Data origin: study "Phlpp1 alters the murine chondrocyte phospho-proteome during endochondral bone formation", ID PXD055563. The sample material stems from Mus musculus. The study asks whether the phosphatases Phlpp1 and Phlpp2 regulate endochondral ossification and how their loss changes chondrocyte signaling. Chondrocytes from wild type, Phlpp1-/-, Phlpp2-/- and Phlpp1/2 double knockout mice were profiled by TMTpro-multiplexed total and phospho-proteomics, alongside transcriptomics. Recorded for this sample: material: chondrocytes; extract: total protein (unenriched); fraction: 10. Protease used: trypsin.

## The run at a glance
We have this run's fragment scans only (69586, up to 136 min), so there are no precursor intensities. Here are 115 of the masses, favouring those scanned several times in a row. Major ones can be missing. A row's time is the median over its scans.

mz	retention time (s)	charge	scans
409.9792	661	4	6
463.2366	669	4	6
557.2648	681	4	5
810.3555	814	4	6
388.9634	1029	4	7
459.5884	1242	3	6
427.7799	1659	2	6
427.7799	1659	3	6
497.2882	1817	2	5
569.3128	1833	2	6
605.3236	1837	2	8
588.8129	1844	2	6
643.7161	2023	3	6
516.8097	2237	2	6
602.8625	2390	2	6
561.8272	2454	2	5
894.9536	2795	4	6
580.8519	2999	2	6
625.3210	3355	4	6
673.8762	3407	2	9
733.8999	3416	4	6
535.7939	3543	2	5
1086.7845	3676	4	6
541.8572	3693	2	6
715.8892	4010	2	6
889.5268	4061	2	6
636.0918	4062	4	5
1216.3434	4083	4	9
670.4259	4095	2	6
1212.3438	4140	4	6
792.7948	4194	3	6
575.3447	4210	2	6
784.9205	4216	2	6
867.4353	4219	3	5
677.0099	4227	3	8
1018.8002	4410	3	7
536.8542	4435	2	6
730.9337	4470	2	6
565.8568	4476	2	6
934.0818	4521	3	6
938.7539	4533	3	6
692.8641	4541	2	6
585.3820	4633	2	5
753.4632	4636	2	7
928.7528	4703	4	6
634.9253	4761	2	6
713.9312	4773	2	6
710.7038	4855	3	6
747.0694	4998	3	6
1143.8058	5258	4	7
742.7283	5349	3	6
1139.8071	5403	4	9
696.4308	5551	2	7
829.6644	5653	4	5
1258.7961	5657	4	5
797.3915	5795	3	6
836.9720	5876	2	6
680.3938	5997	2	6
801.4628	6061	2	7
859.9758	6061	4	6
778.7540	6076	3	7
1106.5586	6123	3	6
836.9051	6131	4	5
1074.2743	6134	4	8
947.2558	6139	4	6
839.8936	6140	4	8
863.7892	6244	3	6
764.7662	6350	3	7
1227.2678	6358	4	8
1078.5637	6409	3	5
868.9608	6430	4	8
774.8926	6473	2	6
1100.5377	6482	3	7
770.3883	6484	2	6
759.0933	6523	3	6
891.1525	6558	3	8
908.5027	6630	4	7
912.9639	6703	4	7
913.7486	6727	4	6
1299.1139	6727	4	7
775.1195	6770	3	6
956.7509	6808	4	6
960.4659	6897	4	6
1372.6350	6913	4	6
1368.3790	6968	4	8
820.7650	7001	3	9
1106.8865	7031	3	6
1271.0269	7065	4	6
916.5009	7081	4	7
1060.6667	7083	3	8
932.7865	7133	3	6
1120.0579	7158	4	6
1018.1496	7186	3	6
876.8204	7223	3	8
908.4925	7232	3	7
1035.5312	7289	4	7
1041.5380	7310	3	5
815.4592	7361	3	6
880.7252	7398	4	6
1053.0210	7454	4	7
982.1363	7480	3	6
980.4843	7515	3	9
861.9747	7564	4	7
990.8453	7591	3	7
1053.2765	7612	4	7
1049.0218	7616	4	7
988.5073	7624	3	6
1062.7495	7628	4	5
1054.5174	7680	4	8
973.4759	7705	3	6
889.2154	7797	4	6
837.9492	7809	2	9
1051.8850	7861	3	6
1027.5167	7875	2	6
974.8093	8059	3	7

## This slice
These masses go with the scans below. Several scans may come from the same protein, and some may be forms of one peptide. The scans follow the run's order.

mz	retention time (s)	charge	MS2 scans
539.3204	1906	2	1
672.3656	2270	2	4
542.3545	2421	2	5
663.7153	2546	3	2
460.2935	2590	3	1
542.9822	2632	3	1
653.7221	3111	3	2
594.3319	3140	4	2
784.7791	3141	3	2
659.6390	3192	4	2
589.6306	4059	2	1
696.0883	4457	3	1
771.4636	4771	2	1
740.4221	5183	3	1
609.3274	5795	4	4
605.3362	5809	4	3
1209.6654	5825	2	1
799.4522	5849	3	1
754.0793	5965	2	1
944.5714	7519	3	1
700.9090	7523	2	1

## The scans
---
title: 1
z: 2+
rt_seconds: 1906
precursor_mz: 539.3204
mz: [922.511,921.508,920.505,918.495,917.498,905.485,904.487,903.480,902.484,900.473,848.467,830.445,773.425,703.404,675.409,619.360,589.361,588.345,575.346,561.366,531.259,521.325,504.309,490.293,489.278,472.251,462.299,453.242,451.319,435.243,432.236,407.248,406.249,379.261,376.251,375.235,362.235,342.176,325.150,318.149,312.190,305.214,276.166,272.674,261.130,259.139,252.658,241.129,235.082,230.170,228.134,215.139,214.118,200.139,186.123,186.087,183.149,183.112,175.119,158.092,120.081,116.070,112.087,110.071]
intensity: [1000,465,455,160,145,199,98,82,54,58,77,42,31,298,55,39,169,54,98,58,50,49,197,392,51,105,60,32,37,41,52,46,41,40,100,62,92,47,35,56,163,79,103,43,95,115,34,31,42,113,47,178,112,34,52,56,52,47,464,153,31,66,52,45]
Peak annotations:
  175.12 y1
  490.29 b2
  703.40 b4
  589.36 b3
  158.09 y1-NH3
  259.14 y2-NH3
  472.25 y4-NH3
  276.17 y2
  362.24 b1
  305.21 whole tag
  375.24 y3
  462.30 a2
  561.37 a3
  675.41 a4
  588.35 y5
  112.09 imm(R-NH3)
  489.28 y4
  342.18 internal QVN
Possible peptides:
1. [TMTpro]-GQVNVTR (high)
Protein: cGMP-dependent protein kinase 1 (Prkg1, P0C605)

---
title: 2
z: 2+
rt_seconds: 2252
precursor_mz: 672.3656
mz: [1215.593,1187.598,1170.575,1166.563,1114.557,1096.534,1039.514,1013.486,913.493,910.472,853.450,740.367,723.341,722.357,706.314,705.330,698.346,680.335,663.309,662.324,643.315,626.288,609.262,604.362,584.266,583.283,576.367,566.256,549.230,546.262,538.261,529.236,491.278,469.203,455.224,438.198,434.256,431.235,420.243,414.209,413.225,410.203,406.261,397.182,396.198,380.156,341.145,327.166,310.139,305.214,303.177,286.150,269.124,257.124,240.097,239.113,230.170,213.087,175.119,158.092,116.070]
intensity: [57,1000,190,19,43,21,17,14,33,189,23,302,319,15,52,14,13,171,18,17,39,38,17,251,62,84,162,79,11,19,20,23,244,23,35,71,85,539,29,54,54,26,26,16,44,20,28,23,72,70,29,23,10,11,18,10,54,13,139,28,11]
Peak annotations:
  431.24 y3
  723.34 y6-NH3
  740.37 y6
  604.36 b3
  491.28 b2
  910.47 y8
  576.37 a3
  175.12 y1
  434.26 b1
  566.26 internal PPDQQ
  310.14 internal PPD
  438.20 internal PPDQ
  305.21 whole tag
  414.21 y3-NH3
  413.23 y3-H2O
  643.32 y5
  626.29 y5-NH3
  913.49 b6
  303.18 y2
  158.09 y1-NH3
  341.15 internal PDQ
  406.26 a1
  853.45 y7
  529.24 y4-NH3
  286.15 y2-NH3
  469.20 internal PDQQ
  546.26 y4
  722.36 y6-H2O
  213.09 internal PD
  257.12 internal QQ
Possible peptides:
1. [TMTpro]-EGIPPDQQR (high)
Protein: Ubiquitin-ribosomal protein eS31 fusion protein (Rps27a, P62983) (or a close relative)

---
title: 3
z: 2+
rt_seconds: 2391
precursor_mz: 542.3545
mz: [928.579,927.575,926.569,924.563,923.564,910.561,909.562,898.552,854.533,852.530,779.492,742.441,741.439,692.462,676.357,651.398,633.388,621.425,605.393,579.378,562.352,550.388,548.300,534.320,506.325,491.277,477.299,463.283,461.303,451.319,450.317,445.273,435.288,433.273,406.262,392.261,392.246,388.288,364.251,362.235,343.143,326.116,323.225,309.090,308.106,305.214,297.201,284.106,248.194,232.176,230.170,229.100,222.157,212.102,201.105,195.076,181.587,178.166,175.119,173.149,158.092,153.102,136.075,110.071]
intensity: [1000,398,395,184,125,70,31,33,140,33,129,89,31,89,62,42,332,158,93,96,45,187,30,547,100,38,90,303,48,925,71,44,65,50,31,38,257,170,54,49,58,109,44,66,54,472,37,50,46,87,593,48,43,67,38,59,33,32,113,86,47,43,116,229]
Peak annotations: none
Possible peptides: unknown

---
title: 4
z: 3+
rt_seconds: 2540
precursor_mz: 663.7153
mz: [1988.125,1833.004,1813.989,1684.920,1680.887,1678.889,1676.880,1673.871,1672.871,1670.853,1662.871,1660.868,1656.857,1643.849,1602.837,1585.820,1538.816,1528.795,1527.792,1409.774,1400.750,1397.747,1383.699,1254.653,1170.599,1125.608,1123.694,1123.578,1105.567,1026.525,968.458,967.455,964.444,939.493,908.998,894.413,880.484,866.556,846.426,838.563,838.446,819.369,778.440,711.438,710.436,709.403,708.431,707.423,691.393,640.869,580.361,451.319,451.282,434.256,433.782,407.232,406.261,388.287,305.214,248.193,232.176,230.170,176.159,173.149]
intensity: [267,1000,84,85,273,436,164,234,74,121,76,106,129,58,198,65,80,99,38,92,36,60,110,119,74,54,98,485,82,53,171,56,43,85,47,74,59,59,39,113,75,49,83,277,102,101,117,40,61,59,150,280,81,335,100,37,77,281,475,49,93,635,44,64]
Peak annotations:
  1123.58 y7
  305.21 whole tag
  434.26 b1
  451.32 y1
  580.36 y2
  838.56 a2
  709.40 y3
  433.78 b2²⁺
  1409.77 b7
  939.49 y5
  778.44 y8²⁺
  1105.57 y7-H2O
  1538.82 b8
  406.26 a1
  838.45 y4
  691.39 y3-H2O
  866.56 b2
  640.87 b6²⁺
  1026.53 y6
Possible peptides:
1. [TMTpro]-EK[TMTpro]PSTEEEK[TMTpro] (high)
Protein: Zinc transporter SLC39A7 (Slc39a7, Q31125)

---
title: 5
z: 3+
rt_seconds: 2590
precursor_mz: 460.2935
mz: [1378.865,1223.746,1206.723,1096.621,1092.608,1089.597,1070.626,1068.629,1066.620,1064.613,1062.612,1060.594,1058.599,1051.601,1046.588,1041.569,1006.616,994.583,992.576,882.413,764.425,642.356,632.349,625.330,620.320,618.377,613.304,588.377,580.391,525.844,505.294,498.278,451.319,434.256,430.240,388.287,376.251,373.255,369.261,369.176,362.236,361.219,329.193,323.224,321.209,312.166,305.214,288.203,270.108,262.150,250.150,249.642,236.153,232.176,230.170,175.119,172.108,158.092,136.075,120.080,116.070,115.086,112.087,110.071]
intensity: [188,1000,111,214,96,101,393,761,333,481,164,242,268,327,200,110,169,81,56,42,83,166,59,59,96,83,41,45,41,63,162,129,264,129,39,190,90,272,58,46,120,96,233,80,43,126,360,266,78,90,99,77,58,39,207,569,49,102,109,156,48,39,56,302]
Peak annotations:
  175.12 y1
  305.21 whole tag
  329.19 y3
  1378.87 precursor
  505.29 b2
  434.26 b1
  312.17 y3-NH3
  158.09 y1-NH3
  618.38 b3
  525.84 b4²⁺
  112.09 imm(R-NH3)
Possible peptides:
1. [TMTpro]-EALK[TMTpro]PGR (fairly high)
Protein: Ubiquitin carboxyl-terminal hydrolase 36 (Usp36, B1AQJ2)

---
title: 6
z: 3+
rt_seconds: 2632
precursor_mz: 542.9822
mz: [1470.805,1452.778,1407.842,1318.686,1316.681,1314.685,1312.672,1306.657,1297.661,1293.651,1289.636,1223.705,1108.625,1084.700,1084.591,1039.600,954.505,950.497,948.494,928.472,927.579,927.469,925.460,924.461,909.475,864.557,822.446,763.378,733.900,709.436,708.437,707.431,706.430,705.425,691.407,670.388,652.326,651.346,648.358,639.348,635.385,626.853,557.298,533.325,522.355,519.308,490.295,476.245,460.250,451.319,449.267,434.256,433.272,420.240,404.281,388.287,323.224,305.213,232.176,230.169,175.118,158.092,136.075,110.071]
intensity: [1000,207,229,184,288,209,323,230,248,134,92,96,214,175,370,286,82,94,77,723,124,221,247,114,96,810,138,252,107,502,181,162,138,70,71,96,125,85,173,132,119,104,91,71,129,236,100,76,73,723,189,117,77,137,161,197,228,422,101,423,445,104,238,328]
Peak annotations:
  864.56 y5
  175.12 y1
  305.21 whole tag
  763.38 b4
  519.31 b2
  1108.63 y7
  404.28 b1
  626.85 b6²⁺
  158.09 y1-NH3
  490.30 y6²⁺
Possible peptides:
1. [TMTpro]-VDEN[Deamidated]GK[TMTpro]ISR (high)
Protein: Ubiquitin-ribosomal protein eS31 fusion protein (Rps27a, P62983)

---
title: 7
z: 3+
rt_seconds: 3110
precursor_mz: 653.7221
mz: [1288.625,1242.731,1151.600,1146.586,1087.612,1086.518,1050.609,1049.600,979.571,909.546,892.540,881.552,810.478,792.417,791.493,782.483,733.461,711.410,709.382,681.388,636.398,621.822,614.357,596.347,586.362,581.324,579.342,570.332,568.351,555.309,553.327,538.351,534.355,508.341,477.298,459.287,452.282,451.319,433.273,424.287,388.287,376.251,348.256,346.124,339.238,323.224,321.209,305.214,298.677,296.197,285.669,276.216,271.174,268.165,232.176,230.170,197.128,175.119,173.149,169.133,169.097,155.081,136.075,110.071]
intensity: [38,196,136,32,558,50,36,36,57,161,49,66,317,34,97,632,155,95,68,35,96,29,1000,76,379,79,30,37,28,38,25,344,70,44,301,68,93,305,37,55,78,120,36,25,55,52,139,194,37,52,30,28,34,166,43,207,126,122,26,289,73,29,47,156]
Peak annotations:
  614.36 b3
  782.48 a5
  586.36 a3
  538.35 y2
  810.48 b5
  451.32 y1
  477.30 b2
  169.13 internal PV-CO
  305.21 whole tag
  909.55 b6
  110.07 imm(H)
  197.13 internal PV
  376.25 b1
  791.49 y5
  711.41 b4
  596.35 b3-H2O
  459.29 b2-H2O
  881.55 a6
  979.57 y7
  296.20 internal PVV
  892.54 y6
  555.31 internal PVVAST
  298.68 b3-H2O²⁺
  1050.61 y8
  1049.60 b8-H2O
  348.26 a1
  155.08 internal GP
Possible peptides:
1. [TMTpro]-ATHPVVASTGPVSK[TMTpro] (high)
Protein: Ubiquitin carboxyl-terminal hydrolase 36 (Usp36, B1AQJ2)

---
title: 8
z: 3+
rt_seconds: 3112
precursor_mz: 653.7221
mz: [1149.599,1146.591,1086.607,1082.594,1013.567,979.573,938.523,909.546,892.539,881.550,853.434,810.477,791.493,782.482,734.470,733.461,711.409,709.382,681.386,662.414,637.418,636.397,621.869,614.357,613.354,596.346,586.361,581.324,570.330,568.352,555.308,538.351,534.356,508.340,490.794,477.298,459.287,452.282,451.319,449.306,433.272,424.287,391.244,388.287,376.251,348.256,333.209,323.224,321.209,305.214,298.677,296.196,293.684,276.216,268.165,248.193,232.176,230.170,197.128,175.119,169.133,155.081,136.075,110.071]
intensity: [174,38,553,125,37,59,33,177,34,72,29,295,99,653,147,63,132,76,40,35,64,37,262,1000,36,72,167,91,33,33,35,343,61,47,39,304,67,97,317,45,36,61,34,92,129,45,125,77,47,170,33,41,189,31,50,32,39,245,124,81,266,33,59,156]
The same precursor as scan 7 and at about the same time. Shared peaks include scan 7's b4, b5, b6, y1, y2, y5, y6 and y7.
Peak annotations:
  614.36 b3
  782.48 a5
  538.35 y2
  451.32 y1
  477.30 b2
  810.48 b5
  169.13 internal PV-CO
  909.55 b6
  305.21 whole tag
  586.36 a3
  110.07 imm(H)
  734.47 y4
  711.41 b4
  376.25 b1
  197.13 internal PV
  791.49 y5
  881.55 a6
  596.35 b3-H2O
  459.29 b2-H2O
  637.42 y3
  979.57 y7
  449.31 a2
  348.26 a1
  296.20 internal PVV
  490.79 b7²⁺
  892.54 y6
  155.08 internal GP
  298.68 b3-H2O²⁺
Possible peptides:
1. [TMTpro]-ATHPVVASTGPVSK[TMTpro] (high)
Protein: Ubiquitin carboxyl-terminal hydrolase 36 (Usp36, B1AQJ2)

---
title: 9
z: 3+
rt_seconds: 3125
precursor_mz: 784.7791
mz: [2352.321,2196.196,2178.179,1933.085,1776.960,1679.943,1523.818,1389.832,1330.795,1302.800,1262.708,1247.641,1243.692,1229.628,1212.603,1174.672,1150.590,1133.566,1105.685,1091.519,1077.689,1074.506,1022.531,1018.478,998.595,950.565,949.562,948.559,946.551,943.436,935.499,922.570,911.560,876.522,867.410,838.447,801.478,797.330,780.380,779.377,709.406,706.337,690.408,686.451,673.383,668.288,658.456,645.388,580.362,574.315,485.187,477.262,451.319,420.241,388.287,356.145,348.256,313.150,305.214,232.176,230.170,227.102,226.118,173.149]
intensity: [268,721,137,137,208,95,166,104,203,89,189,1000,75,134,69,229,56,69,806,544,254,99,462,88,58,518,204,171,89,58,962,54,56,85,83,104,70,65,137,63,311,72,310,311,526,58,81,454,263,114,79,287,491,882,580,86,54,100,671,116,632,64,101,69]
Peak annotations:
  1247.64 y8
  935.50 y5
  420.24 b1
  1105.69 b5
  305.21 whole tag
  673.38 b4
  451.32 y1
  1022.53 y6
  645.39 a4
  709.41 y3
  686.45 internal GPVK[TMTpro]
  477.26 b2
  2352.32 precursor
  580.36 y2
  1077.69 a5
  1330.80 b7
  1933.09 y12
  1229.63 y8-H2O
  574.32 b3
  838.45 y4
  226.12 internal PQ
  313.15 internal PQS
  1679.94 y9
  1302.80 a7
  356.15 internal PEE
  485.19 internal PEEE
  1133.57 y7-NH3
  227.10 internal PE
  668.29 internal PQSPEE
  1150.59 y7
Possible peptides:
1. [TMTpro]-DGPVK[TMTpro]PQSPEEEK[TMTpro] (high)
Protein: Zinc transporter SLC39A7 (Slc39a7, Q31125)

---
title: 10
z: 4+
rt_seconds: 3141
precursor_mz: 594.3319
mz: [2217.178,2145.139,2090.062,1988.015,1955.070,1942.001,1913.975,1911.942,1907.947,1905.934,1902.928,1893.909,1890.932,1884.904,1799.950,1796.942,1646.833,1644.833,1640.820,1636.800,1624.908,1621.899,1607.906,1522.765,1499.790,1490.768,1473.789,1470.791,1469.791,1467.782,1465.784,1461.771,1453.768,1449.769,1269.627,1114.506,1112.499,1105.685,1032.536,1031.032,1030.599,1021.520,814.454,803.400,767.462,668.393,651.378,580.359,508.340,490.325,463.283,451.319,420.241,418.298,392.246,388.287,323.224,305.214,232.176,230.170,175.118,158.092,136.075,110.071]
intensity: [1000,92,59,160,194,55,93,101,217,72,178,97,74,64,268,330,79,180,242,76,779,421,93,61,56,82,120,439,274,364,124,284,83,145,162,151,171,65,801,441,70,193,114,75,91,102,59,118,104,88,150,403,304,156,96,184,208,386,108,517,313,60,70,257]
Peak annotations:
  451.32 y1
  305.21 whole tag
  420.24 b1
  1955.07 y12
  1269.63 y8
  580.36 y2
  392.25 a1
  1105.69 b5
Possible peptides:
1. [TMTpro]-DGPVK[TMTpro]PQSPEEEK[TMTpro] and a sodium ion in place of a proton (+21.982 Da), position not fixed by the fragments (very low)
Protein: Zinc transporter SLC39A7 (Slc39a7, Q31125), if the peptide is right

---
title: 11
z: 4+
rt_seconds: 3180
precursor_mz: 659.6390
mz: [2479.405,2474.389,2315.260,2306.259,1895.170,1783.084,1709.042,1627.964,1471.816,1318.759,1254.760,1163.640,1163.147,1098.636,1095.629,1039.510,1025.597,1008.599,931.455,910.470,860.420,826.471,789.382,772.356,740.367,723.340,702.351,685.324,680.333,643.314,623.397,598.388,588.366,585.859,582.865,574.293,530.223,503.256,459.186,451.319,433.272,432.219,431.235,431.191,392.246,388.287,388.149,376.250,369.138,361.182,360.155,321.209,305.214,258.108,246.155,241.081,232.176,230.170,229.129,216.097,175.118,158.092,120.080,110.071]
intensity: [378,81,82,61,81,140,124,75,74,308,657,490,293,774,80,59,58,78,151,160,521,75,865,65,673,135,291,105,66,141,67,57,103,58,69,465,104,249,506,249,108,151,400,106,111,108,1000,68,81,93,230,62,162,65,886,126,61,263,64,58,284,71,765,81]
Against scan 2, this peptide measures about 1291.81 Da heavier. The peaks in common include that scan's y1, y3, y5, y6 and y8. Shifted by that mass: scan 2's b2 to 1783.08 (b8 here).
Peak annotations:
  740.37 y6
  431.24 y3
  175.12 y1
  305.21 whole tag
  910.47 y8
  643.31 y5
  1783.08 b8
  723.34 y6-NH3
  1709.04 b7-NH3
  1471.82 y10
  158.09 y1-NH3
  582.87 b5²⁺
  376.25 b1
  1039.51 y9
Possible peptides:
1. [TMTpro]-AK[TMTpro]IQDK[TMTpro]EGIPPDQQR (high)
Protein: Ubiquitin-ribosomal protein eS31 fusion protein (Rps27a, P62983) (or a close relative)

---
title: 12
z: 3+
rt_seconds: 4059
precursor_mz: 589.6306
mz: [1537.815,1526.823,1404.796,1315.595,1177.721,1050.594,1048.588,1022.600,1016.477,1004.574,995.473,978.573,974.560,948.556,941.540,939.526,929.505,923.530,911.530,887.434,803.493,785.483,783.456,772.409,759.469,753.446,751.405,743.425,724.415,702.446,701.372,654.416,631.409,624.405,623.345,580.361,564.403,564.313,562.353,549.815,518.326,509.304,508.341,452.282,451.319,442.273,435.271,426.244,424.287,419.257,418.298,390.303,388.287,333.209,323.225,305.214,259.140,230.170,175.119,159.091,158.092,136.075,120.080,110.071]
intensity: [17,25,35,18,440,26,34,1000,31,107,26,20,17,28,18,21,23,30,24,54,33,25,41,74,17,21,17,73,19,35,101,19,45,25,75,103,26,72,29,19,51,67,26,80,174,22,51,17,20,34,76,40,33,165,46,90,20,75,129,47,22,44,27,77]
Peak annotations:
  175.12 y1
  701.37 y5
  305.21 whole tag
  452.28 b1
  110.07 imm(H)
  623.35 b3
  772.41 y6
  564.31 y4
  509.30 b2
  887.43 y7
  435.27 y3
  1016.48 y8
  120.08 imm(F)
  995.47 b6
  158.09 y1-NH3
  424.29 a1
  1315.60 y11
  751.41 b4
Possible peptides:
1. [TMTpro]-FGNQEDAHEFLR (high)
Protein: Ubiquitin carboxyl-terminal hydrolase 36 (Usp36, B1AQJ2)

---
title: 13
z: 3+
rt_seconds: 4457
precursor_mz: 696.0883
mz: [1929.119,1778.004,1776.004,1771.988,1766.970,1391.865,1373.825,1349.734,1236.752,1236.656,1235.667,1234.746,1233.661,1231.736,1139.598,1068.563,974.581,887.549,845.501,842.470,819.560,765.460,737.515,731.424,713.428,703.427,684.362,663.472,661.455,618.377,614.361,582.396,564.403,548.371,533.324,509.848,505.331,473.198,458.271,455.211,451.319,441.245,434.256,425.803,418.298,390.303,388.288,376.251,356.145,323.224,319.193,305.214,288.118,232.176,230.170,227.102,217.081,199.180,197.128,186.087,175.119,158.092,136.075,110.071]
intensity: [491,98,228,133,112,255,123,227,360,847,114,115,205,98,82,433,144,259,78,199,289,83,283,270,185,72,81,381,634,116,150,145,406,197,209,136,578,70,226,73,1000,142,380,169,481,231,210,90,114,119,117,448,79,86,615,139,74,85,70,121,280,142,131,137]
Peak annotations:
  1236.66 y12
  305.21 whole tag
  1068.56 y10
  737.52 b1
  175.12 y1
  1349.73 y13
  458.27 y4
  842.47 y8
  713.43 y7
  425.80 b2²⁺
  614.36 y6
  441.25 y4-NH3
  158.09 y1-NH3
  509.85 b4²⁺
  1373.83 b7
  356.15 internal PEE
  765.46 b9²⁺
  1139.60 y11
  455.21 internal PEEV
Possible peptides:
1. [TMTpro]-K[TMTpro]LPAPEEVGVPVSR (high)
Protein: Ubiquitin carboxyl-terminal hydrolase 36 (Usp36, B1AQJ2)

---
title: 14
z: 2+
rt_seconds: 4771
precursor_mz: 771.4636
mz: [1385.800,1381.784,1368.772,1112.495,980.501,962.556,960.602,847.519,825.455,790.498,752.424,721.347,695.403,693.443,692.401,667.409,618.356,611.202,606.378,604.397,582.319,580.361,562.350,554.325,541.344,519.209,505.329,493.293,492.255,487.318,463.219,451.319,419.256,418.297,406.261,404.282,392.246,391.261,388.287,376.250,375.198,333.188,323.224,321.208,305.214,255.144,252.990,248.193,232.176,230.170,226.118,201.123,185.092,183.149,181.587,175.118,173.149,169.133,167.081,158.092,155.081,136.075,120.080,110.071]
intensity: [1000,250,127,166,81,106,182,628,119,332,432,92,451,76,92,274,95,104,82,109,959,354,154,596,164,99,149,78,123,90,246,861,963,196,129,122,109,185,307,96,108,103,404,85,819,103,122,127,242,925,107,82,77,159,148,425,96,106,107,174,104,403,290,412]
Peak annotations:
  419.26 b1
  582.32 b2
  451.32 y1
  305.21 whole tag
  847.52 y5
  554.33 a2
  695.40 b3
  752.42 b4
  136.08 imm(Y)
  580.36 y2
  790.50 y4
  667.41 a3
  391.26 a1
  960.60 y6
  562.35 y2-H2O
  962.56 b6
  155.08 internal GP
  693.44 y3
Possible peptides:
1. [TMTpro]-NYLGPIEK[TMTpro] (high)
Protein: Calcium uptake protein 2, mitochondrial (Micu2, Q8CD10)

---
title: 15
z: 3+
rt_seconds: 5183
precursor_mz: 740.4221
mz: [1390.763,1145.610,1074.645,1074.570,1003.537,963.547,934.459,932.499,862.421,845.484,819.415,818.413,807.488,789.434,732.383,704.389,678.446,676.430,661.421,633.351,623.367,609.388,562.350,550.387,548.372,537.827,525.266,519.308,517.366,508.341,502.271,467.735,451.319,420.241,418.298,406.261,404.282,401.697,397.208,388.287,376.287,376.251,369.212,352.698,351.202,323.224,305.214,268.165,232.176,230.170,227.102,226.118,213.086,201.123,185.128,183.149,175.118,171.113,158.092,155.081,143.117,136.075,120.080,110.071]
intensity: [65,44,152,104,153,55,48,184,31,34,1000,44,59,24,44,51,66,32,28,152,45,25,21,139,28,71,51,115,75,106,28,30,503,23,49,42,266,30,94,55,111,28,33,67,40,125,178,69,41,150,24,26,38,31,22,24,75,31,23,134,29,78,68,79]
Peak annotations:
  819.42 b5
  451.32 y1
  404.28 b1
  932.50 b6
  305.21 whole tag
  1003.54 b7
  1074.65 y7
  633.35 b3
  550.39 y2
  155.08 internal PG
  519.31 b2
  376.29 a1
  1074.57 b8
  397.21 internal PGLE
  537.83 y7²⁺
  268.17 internal PGL
  678.45 y3
  807.49 y4
  704.39 b4
  525.27 internal PGLEQ
  1145.61 b9
  171.11 internal GL
  143.12 internal GL-CO
  661.42 y3-NH3
  226.12 internal APG
  185.13 internal LA
Possible peptides:
1. [TMTpro]-VDNADLAAAPGLEQVK[TMTpro] (high)
Protein: Protein CUSTOS (Custos, Q3UY34)

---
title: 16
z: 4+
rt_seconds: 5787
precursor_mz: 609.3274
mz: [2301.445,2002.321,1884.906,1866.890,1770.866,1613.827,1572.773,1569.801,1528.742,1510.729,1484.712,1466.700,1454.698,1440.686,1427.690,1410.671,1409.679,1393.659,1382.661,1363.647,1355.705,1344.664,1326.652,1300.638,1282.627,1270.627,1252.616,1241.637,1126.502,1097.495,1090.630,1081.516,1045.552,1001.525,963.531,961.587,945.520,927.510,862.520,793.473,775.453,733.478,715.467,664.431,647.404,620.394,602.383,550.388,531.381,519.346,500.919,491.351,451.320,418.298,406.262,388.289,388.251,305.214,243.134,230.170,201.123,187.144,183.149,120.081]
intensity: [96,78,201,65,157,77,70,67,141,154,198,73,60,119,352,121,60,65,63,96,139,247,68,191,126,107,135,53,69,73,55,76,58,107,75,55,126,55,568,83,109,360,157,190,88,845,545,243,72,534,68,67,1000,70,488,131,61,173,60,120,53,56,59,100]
Peak annotations:
  451.32 y1
  620.39 b3
  862.52 b5
  602.38 b3-H2O
  519.35 b2
  406.26 b1
  733.48 b4
  1427.69 b10
  1344.66 y9
  550.39 y2
  1884.91 b14
  664.43 y3
  305.21 whole tag
  1770.87 b13
  715.47 b4-H2O
  1510.73 b11-H2O
  1528.74 b11
  647.40 y3-NH3
  793.47 y4
  1572.77 y11
  1326.65 y9-H2O
  491.35 a2
  1866.89 b14-H2O
  243.13 internal LE
  1409.68 b10-H2O
  1090.63 b7
  961.59 b6
Possible peptides:
1. [TMTpro]-TITLEVEPSDTIENVK[TMTpro] and a calcium ion in place of two protons (+37.947 Da), position not fixed by the fragments (fairly high)
Protein: Ubiquitin-ribosomal protein eS31 fusion protein (Rps27a, P62983) (or a close relative)

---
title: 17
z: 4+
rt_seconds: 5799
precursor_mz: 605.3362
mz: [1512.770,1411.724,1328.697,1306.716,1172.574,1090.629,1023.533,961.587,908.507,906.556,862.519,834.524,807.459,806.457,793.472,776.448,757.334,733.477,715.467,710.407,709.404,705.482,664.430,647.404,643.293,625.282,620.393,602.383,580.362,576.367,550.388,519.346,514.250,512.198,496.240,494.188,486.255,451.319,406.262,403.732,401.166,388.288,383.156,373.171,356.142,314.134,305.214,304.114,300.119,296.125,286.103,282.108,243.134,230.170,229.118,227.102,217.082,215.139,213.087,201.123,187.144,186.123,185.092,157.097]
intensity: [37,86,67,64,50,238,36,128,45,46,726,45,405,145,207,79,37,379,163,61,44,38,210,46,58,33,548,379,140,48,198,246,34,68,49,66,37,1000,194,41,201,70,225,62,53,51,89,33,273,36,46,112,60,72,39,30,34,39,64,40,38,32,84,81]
Against scan 16, the neutral mass is about 15.96 Da lighter. The peaks in common include that scan's b3, b4, b5, b6, y1, y2, y3 and y4. Shifted by that mass: that scan's b10 to 1411.72, b11 to 1512.77.
Peak annotations:
  451.32 y1
  862.52 b5
  620.39 b3
  602.38 b3-H2O
  733.48 b4
  300.12 internal PSD
  519.35 b2
  664.43 y3
  793.47 y4
  401.17 internal PSDT
  550.39 y2
  406.26 b1
  715.47 b4-H2O
  961.59 b6
  282.11 internal PSD-H2O
  305.21 whole tag
  1411.72 b10
  185.09 internal PS
  157.10 internal PS-CO
  776.45 y4-NH3
  1306.72 y9
  243.13 internal LE
  643.29 internal PSDTIE
  286.10 internal SDT-H2O
  906.56 y5
  647.40 y3-NH3
  834.52 a5
  201.12 internal EV-CO
  215.14 internal IT
  229.12 internal EV
  187.14 internal IT-CO
  705.48 a4
  1512.77 b11
  514.25 internal PSDTI
  217.08 internal DT
  304.11 internal SDT
Possible peptides:
1. [TMTpro]-TITLEVEPSDTIENVK[TMTpro] plus a sodium ion in place of a proton (+21.982 Da), site not determined (fairly high)
Protein: Ubiquitin-ribosomal protein eS31 fusion protein (Rps27a, P62983) (or a close relative)

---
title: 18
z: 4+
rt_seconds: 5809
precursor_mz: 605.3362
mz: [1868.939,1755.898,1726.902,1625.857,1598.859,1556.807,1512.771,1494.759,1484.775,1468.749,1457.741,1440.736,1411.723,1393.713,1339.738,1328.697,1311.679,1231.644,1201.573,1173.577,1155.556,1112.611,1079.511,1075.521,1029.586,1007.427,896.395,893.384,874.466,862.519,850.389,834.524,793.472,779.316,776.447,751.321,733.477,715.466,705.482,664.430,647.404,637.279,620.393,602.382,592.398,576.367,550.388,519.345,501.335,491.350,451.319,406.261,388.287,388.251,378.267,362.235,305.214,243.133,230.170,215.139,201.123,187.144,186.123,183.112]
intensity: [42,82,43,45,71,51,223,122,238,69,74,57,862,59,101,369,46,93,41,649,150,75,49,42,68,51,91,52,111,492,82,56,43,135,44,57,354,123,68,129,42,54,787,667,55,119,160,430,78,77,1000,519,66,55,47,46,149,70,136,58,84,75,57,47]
The same precursor as scan 17 and at about the same time. A modification may sit on another residue here, which would move the fragments between the two sites. The peaks in common include scan 17's b4, b5, b10, b11, y1, y2, y3 and y4.
Peak annotations:
  451.32 y1
  1411.72 b10
  620.39 b3
  602.38 b3-H2O
  406.26 b1
  862.52 b5
  519.35 b2
  1328.70 y9
  733.48 b4
  1484.78 a11
  1512.77 b11
  550.39 y2
  305.21 whole tag
  664.43 y3
  715.47 b4-H2O
  1494.76 b11-H2O
  1231.64 y8
  501.34 b2-H2O
  491.35 a2
  187.14 internal IT-CO
  1457.74 y10
  243.13 internal LE
  705.48 a4
  1393.71 b10-H2O
  215.14 internal IT
  834.52 a5
  592.40 a3
  1556.81 y11
  378.27 a1
  1311.68 y9-NH3
  1625.86 b12
  776.45 y4-NH3
  793.47 y4
  647.40 y3-NH3
  1868.94 b14
Possible peptides:
1. [TMTpro]-TITLEVEPSDTIENVK[TMTpro] with a sodium ion in place of a proton (+21.982 Da); the site is not settled (fairly high)
Protein: Ubiquitin-ribosomal protein eS31 fusion protein (Rps27a, P62983) (or a close relative)

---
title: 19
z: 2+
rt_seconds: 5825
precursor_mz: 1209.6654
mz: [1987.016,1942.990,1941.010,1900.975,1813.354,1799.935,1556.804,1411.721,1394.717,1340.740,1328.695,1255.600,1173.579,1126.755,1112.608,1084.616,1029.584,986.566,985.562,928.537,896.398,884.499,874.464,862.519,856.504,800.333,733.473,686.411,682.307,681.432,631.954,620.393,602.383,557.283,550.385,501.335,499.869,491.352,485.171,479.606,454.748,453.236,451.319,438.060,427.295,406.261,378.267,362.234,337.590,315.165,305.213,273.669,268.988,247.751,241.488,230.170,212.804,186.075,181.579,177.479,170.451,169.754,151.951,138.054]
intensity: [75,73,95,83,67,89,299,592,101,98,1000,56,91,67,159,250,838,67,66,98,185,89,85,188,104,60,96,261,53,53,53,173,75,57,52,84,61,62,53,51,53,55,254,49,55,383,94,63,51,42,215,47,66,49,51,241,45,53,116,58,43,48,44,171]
Same neutral mass as scan 17, at another charge and at about the same time. A modification may sit on another residue here, which would move the fragments between the two sites. Recurring here: scan 17's b1, b3, b4, b5, y1 and y2.
Peak annotations:
  1328.70 y9
  1029.58 y6
  406.26 b1
  1556.80 y11
  451.32 y1
  305.21 whole tag
  862.52 b5
  620.39 b3
  928.54 y5
  733.47 b4
  378.27 a1
  501.34 b2-H2O
  602.38 b3-H2O
  491.35 a2
  550.39 y2
Possible peptides:
1. [TMTpro]-TITLEVEPSDTIENVK[TMTpro] + a sodium ion in place of a proton (+21.982 Da) (site open) (fairly high)
Protein: Ubiquitin-ribosomal protein eS31 fusion protein (Rps27a, P62983) (or a close relative)

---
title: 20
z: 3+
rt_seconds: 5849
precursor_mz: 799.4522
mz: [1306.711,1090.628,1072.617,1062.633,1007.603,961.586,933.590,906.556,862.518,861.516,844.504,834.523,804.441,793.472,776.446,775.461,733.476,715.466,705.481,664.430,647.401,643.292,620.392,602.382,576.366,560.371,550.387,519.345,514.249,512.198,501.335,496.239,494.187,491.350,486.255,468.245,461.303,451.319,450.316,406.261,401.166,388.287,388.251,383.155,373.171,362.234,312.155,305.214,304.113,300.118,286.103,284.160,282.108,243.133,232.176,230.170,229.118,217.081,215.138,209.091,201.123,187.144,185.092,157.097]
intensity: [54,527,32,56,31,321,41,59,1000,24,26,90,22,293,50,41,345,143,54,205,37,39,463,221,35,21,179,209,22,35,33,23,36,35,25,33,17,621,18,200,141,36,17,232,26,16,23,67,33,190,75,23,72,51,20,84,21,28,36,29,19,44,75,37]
Compared with scan 17, the neutral mass is about 21.98 Da lighter. The peaks in common include that scan's b5, b6, y1, y2, y3, y4, y5 and y9.
Peak annotations:
  862.52 b5
  451.32 y1
  1090.63 b7
  620.39 b3
  733.48 b4
  961.59 b6
  793.47 y4
  602.38 b3-H2O
  519.35 b2
  664.43 y3
  406.26 b1
  300.12 internal PSD
  550.39 y2
  715.47 b4-H2O
  401.17 internal PSDT
  834.52 a5
  286.10 internal SDT-H2O
  185.09 internal PS
  282.11 internal PSD-H2O
  305.21 whole tag
  906.56 y5
  1062.63 a7
  1306.71 y9
  705.48 a4
  243.13 internal LE
  776.45 y4-NH3
  187.14 internal IT-CO
  775.46 y4-H2O
  933.59 a6
  643.29 internal PSDTIE
  157.10 internal PS-CO
  647.40 y3-NH3
  215.14 internal IT
  491.35 a2
  501.34 b2-H2O
  304.11 internal SDT
  1072.62 b7-H2O
  1007.60 y6
  217.08 internal DT
  844.50 b5-H2O
  514.25 internal PSDTI
  229.12 internal EV
  201.12 internal EV-CO
Possible peptides:
1. [TMTpro]-TITLEVEPSDTIENVK[TMTpro] (high)
Protein: Ubiquitin-ribosomal protein eS31 fusion protein (Rps27a, P62983) (or a close relative)

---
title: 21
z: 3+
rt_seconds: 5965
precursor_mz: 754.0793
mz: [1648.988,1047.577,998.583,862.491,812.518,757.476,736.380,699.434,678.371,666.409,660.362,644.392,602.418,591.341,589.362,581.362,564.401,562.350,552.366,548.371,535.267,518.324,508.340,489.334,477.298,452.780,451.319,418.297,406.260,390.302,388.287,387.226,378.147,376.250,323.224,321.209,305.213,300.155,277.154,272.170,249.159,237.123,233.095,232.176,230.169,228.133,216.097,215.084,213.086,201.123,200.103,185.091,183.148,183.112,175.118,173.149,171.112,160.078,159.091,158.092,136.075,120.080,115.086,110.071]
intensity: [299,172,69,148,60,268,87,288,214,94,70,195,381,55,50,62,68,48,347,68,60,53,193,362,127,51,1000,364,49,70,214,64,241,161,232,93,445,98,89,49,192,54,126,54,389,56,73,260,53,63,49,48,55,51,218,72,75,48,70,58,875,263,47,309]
Peak annotations: none
Possible peptides: unidentified

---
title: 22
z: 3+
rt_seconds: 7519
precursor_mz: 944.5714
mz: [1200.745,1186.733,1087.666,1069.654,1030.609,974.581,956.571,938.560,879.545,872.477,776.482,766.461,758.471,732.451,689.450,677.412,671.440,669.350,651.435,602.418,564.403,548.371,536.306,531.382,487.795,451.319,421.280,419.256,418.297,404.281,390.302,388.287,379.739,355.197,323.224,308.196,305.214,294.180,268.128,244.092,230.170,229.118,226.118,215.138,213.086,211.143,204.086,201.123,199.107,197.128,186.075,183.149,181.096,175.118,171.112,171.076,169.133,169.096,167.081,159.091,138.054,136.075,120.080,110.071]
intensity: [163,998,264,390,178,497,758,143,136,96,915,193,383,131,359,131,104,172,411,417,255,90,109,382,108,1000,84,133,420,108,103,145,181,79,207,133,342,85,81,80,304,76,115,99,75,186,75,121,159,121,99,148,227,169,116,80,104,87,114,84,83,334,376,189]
Peak annotations:
  451.32 y1
  1186.73 y8
  776.48 b5
  956.57 b7-H2O
  974.58 b7
  418.30 b1
  602.42 b3
  651.44 y3
  1069.65 b8-H2O
  758.47 b5-H2O
  531.38 b2
  689.45 b4
  305.21 whole tag
  1087.67 b8
  564.40 y2
  181.10 internal PT-H2O
  766.46 y4
  211.14 internal PL
  1200.75 b9
  199.11 internal PT
  183.15 internal PL-CO
  938.56 precursor-H2O³⁺
  879.55 y5
  308.20 internal PPL
  197.13 internal TL-H2O
  201.12 internal IS
  171.11 internal GI
  536.31 internal PPLLD
  671.44 b4-H2O
  390.30 a1
  215.14 internal TL
  421.28 internal PPLL
  229.12 internal LD
Possible peptides:
1. [TMTpro]-LIASSPTLISGITSPPLLDSIK[TMTpro] (high)
Protein: Zinc finger protein 362 (Zfp362, B1ASA5)

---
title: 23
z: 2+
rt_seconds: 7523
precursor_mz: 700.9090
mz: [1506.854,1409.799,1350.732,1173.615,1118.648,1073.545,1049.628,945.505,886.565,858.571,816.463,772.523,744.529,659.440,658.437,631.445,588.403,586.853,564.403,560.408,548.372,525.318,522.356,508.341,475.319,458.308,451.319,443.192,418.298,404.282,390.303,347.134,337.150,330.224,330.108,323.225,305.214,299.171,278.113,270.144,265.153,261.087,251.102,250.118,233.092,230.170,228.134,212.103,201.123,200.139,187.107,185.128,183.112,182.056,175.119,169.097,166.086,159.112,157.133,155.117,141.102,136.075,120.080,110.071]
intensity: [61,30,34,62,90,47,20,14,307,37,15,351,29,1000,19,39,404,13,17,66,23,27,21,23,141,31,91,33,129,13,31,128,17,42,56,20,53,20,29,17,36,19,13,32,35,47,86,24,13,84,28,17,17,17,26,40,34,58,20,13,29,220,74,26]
Peak annotations:
  659.44 b4
  588.40 b3
  772.52 b5
  886.57 b6
  136.08 imm(Y)
  475.32 b2
  418.30 b1
  1118.65 b8-H2O
  228.13 internal LN
  200.14 internal LN-CO
  120.08 imm(F)
  560.41 a3
  159.11 internal SV-CO
  305.21 whole tag
  169.10 internal SV-H2O
  631.45 a4
  858.57 a6
  265.15 y2
  233.09 internal YS-H2O
  166.09 y1
  250.12 internal NY-CO
  390.30 a1
  278.11 internal NY
  744.53 a5
  187.11 internal SV
  157.13 internal LA-CO
  299.17 internal ALN
  1049.63 b7
  185.13 internal LA
  251.10 internal YS
Possible peptides:
1. [TMTpro]-LGLALNYSVF (high)
Protein: 14-3-3 protein gamma (Ywhag, P61982)

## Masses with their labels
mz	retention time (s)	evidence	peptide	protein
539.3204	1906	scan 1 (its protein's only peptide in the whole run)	[TMTpro]-GQVNVTR	Prkg1 (rests on one peptide)
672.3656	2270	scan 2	[TMTpro]-EGIPPDQQR	Rps27a (or a close relative)
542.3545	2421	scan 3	unknown	-
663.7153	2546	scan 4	[TMTpro]-EK[TMTpro]PSTEEEK[TMTpro]	Slc39a7
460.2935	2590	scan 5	[TMTpro]-EALK[TMTpro]PGR	Usp36
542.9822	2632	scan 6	[TMTpro]-VDEN[Deamidated]GK[TMTpro]ISR	Rps27a
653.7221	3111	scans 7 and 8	[TMTpro]-ATHPVVASTGPVSK[TMTpro]	Usp36
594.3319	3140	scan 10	[TMTpro]-DGPVK[TMTpro]PQSPEEEK[TMTpro] with a sodium ion in place of a proton (+21.982 Da); the site is not settled (only a guess)	Slc39a7, if the peptide is right
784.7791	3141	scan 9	[TMTpro]-DGPVK[TMTpro]PQSPEEEK[TMTpro]	Slc39a7
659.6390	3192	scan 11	[TMTpro]-AK[TMTpro]IQDK[TMTpro]EGIPPDQQR	Rps27a (or a close relative)
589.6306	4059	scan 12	[TMTpro]-FGNQEDAHEFLR	Usp36
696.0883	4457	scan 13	[TMTpro]-K[TMTpro]LPAPEEVGVPVSR	Usp36
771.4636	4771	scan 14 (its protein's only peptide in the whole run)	[TMTpro]-NYLGPIEK[TMTpro]	Micu2 (rests on one peptide)
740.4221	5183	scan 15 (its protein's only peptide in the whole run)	[TMTpro]-VDNADLAAAPGLEQVK[TMTpro]	Custos (rests on one peptide)
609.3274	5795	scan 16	[TMTpro]-TITLEVEPSDTIENVK[TMTpro] and a calcium ion in place of two protons (+37.947 Da), position not fixed by the fragments	Rps27a (or a close relative)
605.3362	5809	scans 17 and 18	[TMTpro]-TITLEVEPSDTIENVK[TMTpro], carrying a sodium ion in place of a proton (+21.982 Da) at an undetermined site	Rps27a (or a close relative)
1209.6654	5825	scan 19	[TMTpro]-TITLEVEPSDTIENVK[TMTpro] plus a sodium ion in place of a proton (+21.982 Da), site not determined	Rps27a (or a close relative)
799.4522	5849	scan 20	[TMTpro]-TITLEVEPSDTIENVK[TMTpro]	Rps27a (or a close relative)
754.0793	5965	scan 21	unknown	-
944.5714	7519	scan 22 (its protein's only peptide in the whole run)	[TMTpro]-LIASSPTLISGITSPPLLDSIK[TMTpro]	Zfp362 (rests on one peptide)
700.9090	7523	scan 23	[TMTpro]-LGLALNYSVF	Ywhag

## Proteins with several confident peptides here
- Scans 2, 6, 11, 16, 17, 18, 19 and 20: 4 peptides of Ubiquitin-ribosomal protein eS31 fusion protein (Rps27a, P62983). These scans cover residues 12-42 and 108-116 of its 156 residues. 3 of the peptides could also come from a close relative.
- Scans 4 and 9: 2 peptides of Zinc transporter SLC39A7 (Slc39a7, Q31125). These scans cover residues 280-288 and 305-317 of its 476 residues. Scan 10 may belong here too.
- Scans 5, 7, 8, 12 and 13: 4 peptides of Ubiquitin carboxyl-terminal hydrolase 36 (Usp36, B1AQJ2). These scans cover residues 9-15, 203-214, 477-490 and 720-733 of its 1098 residues.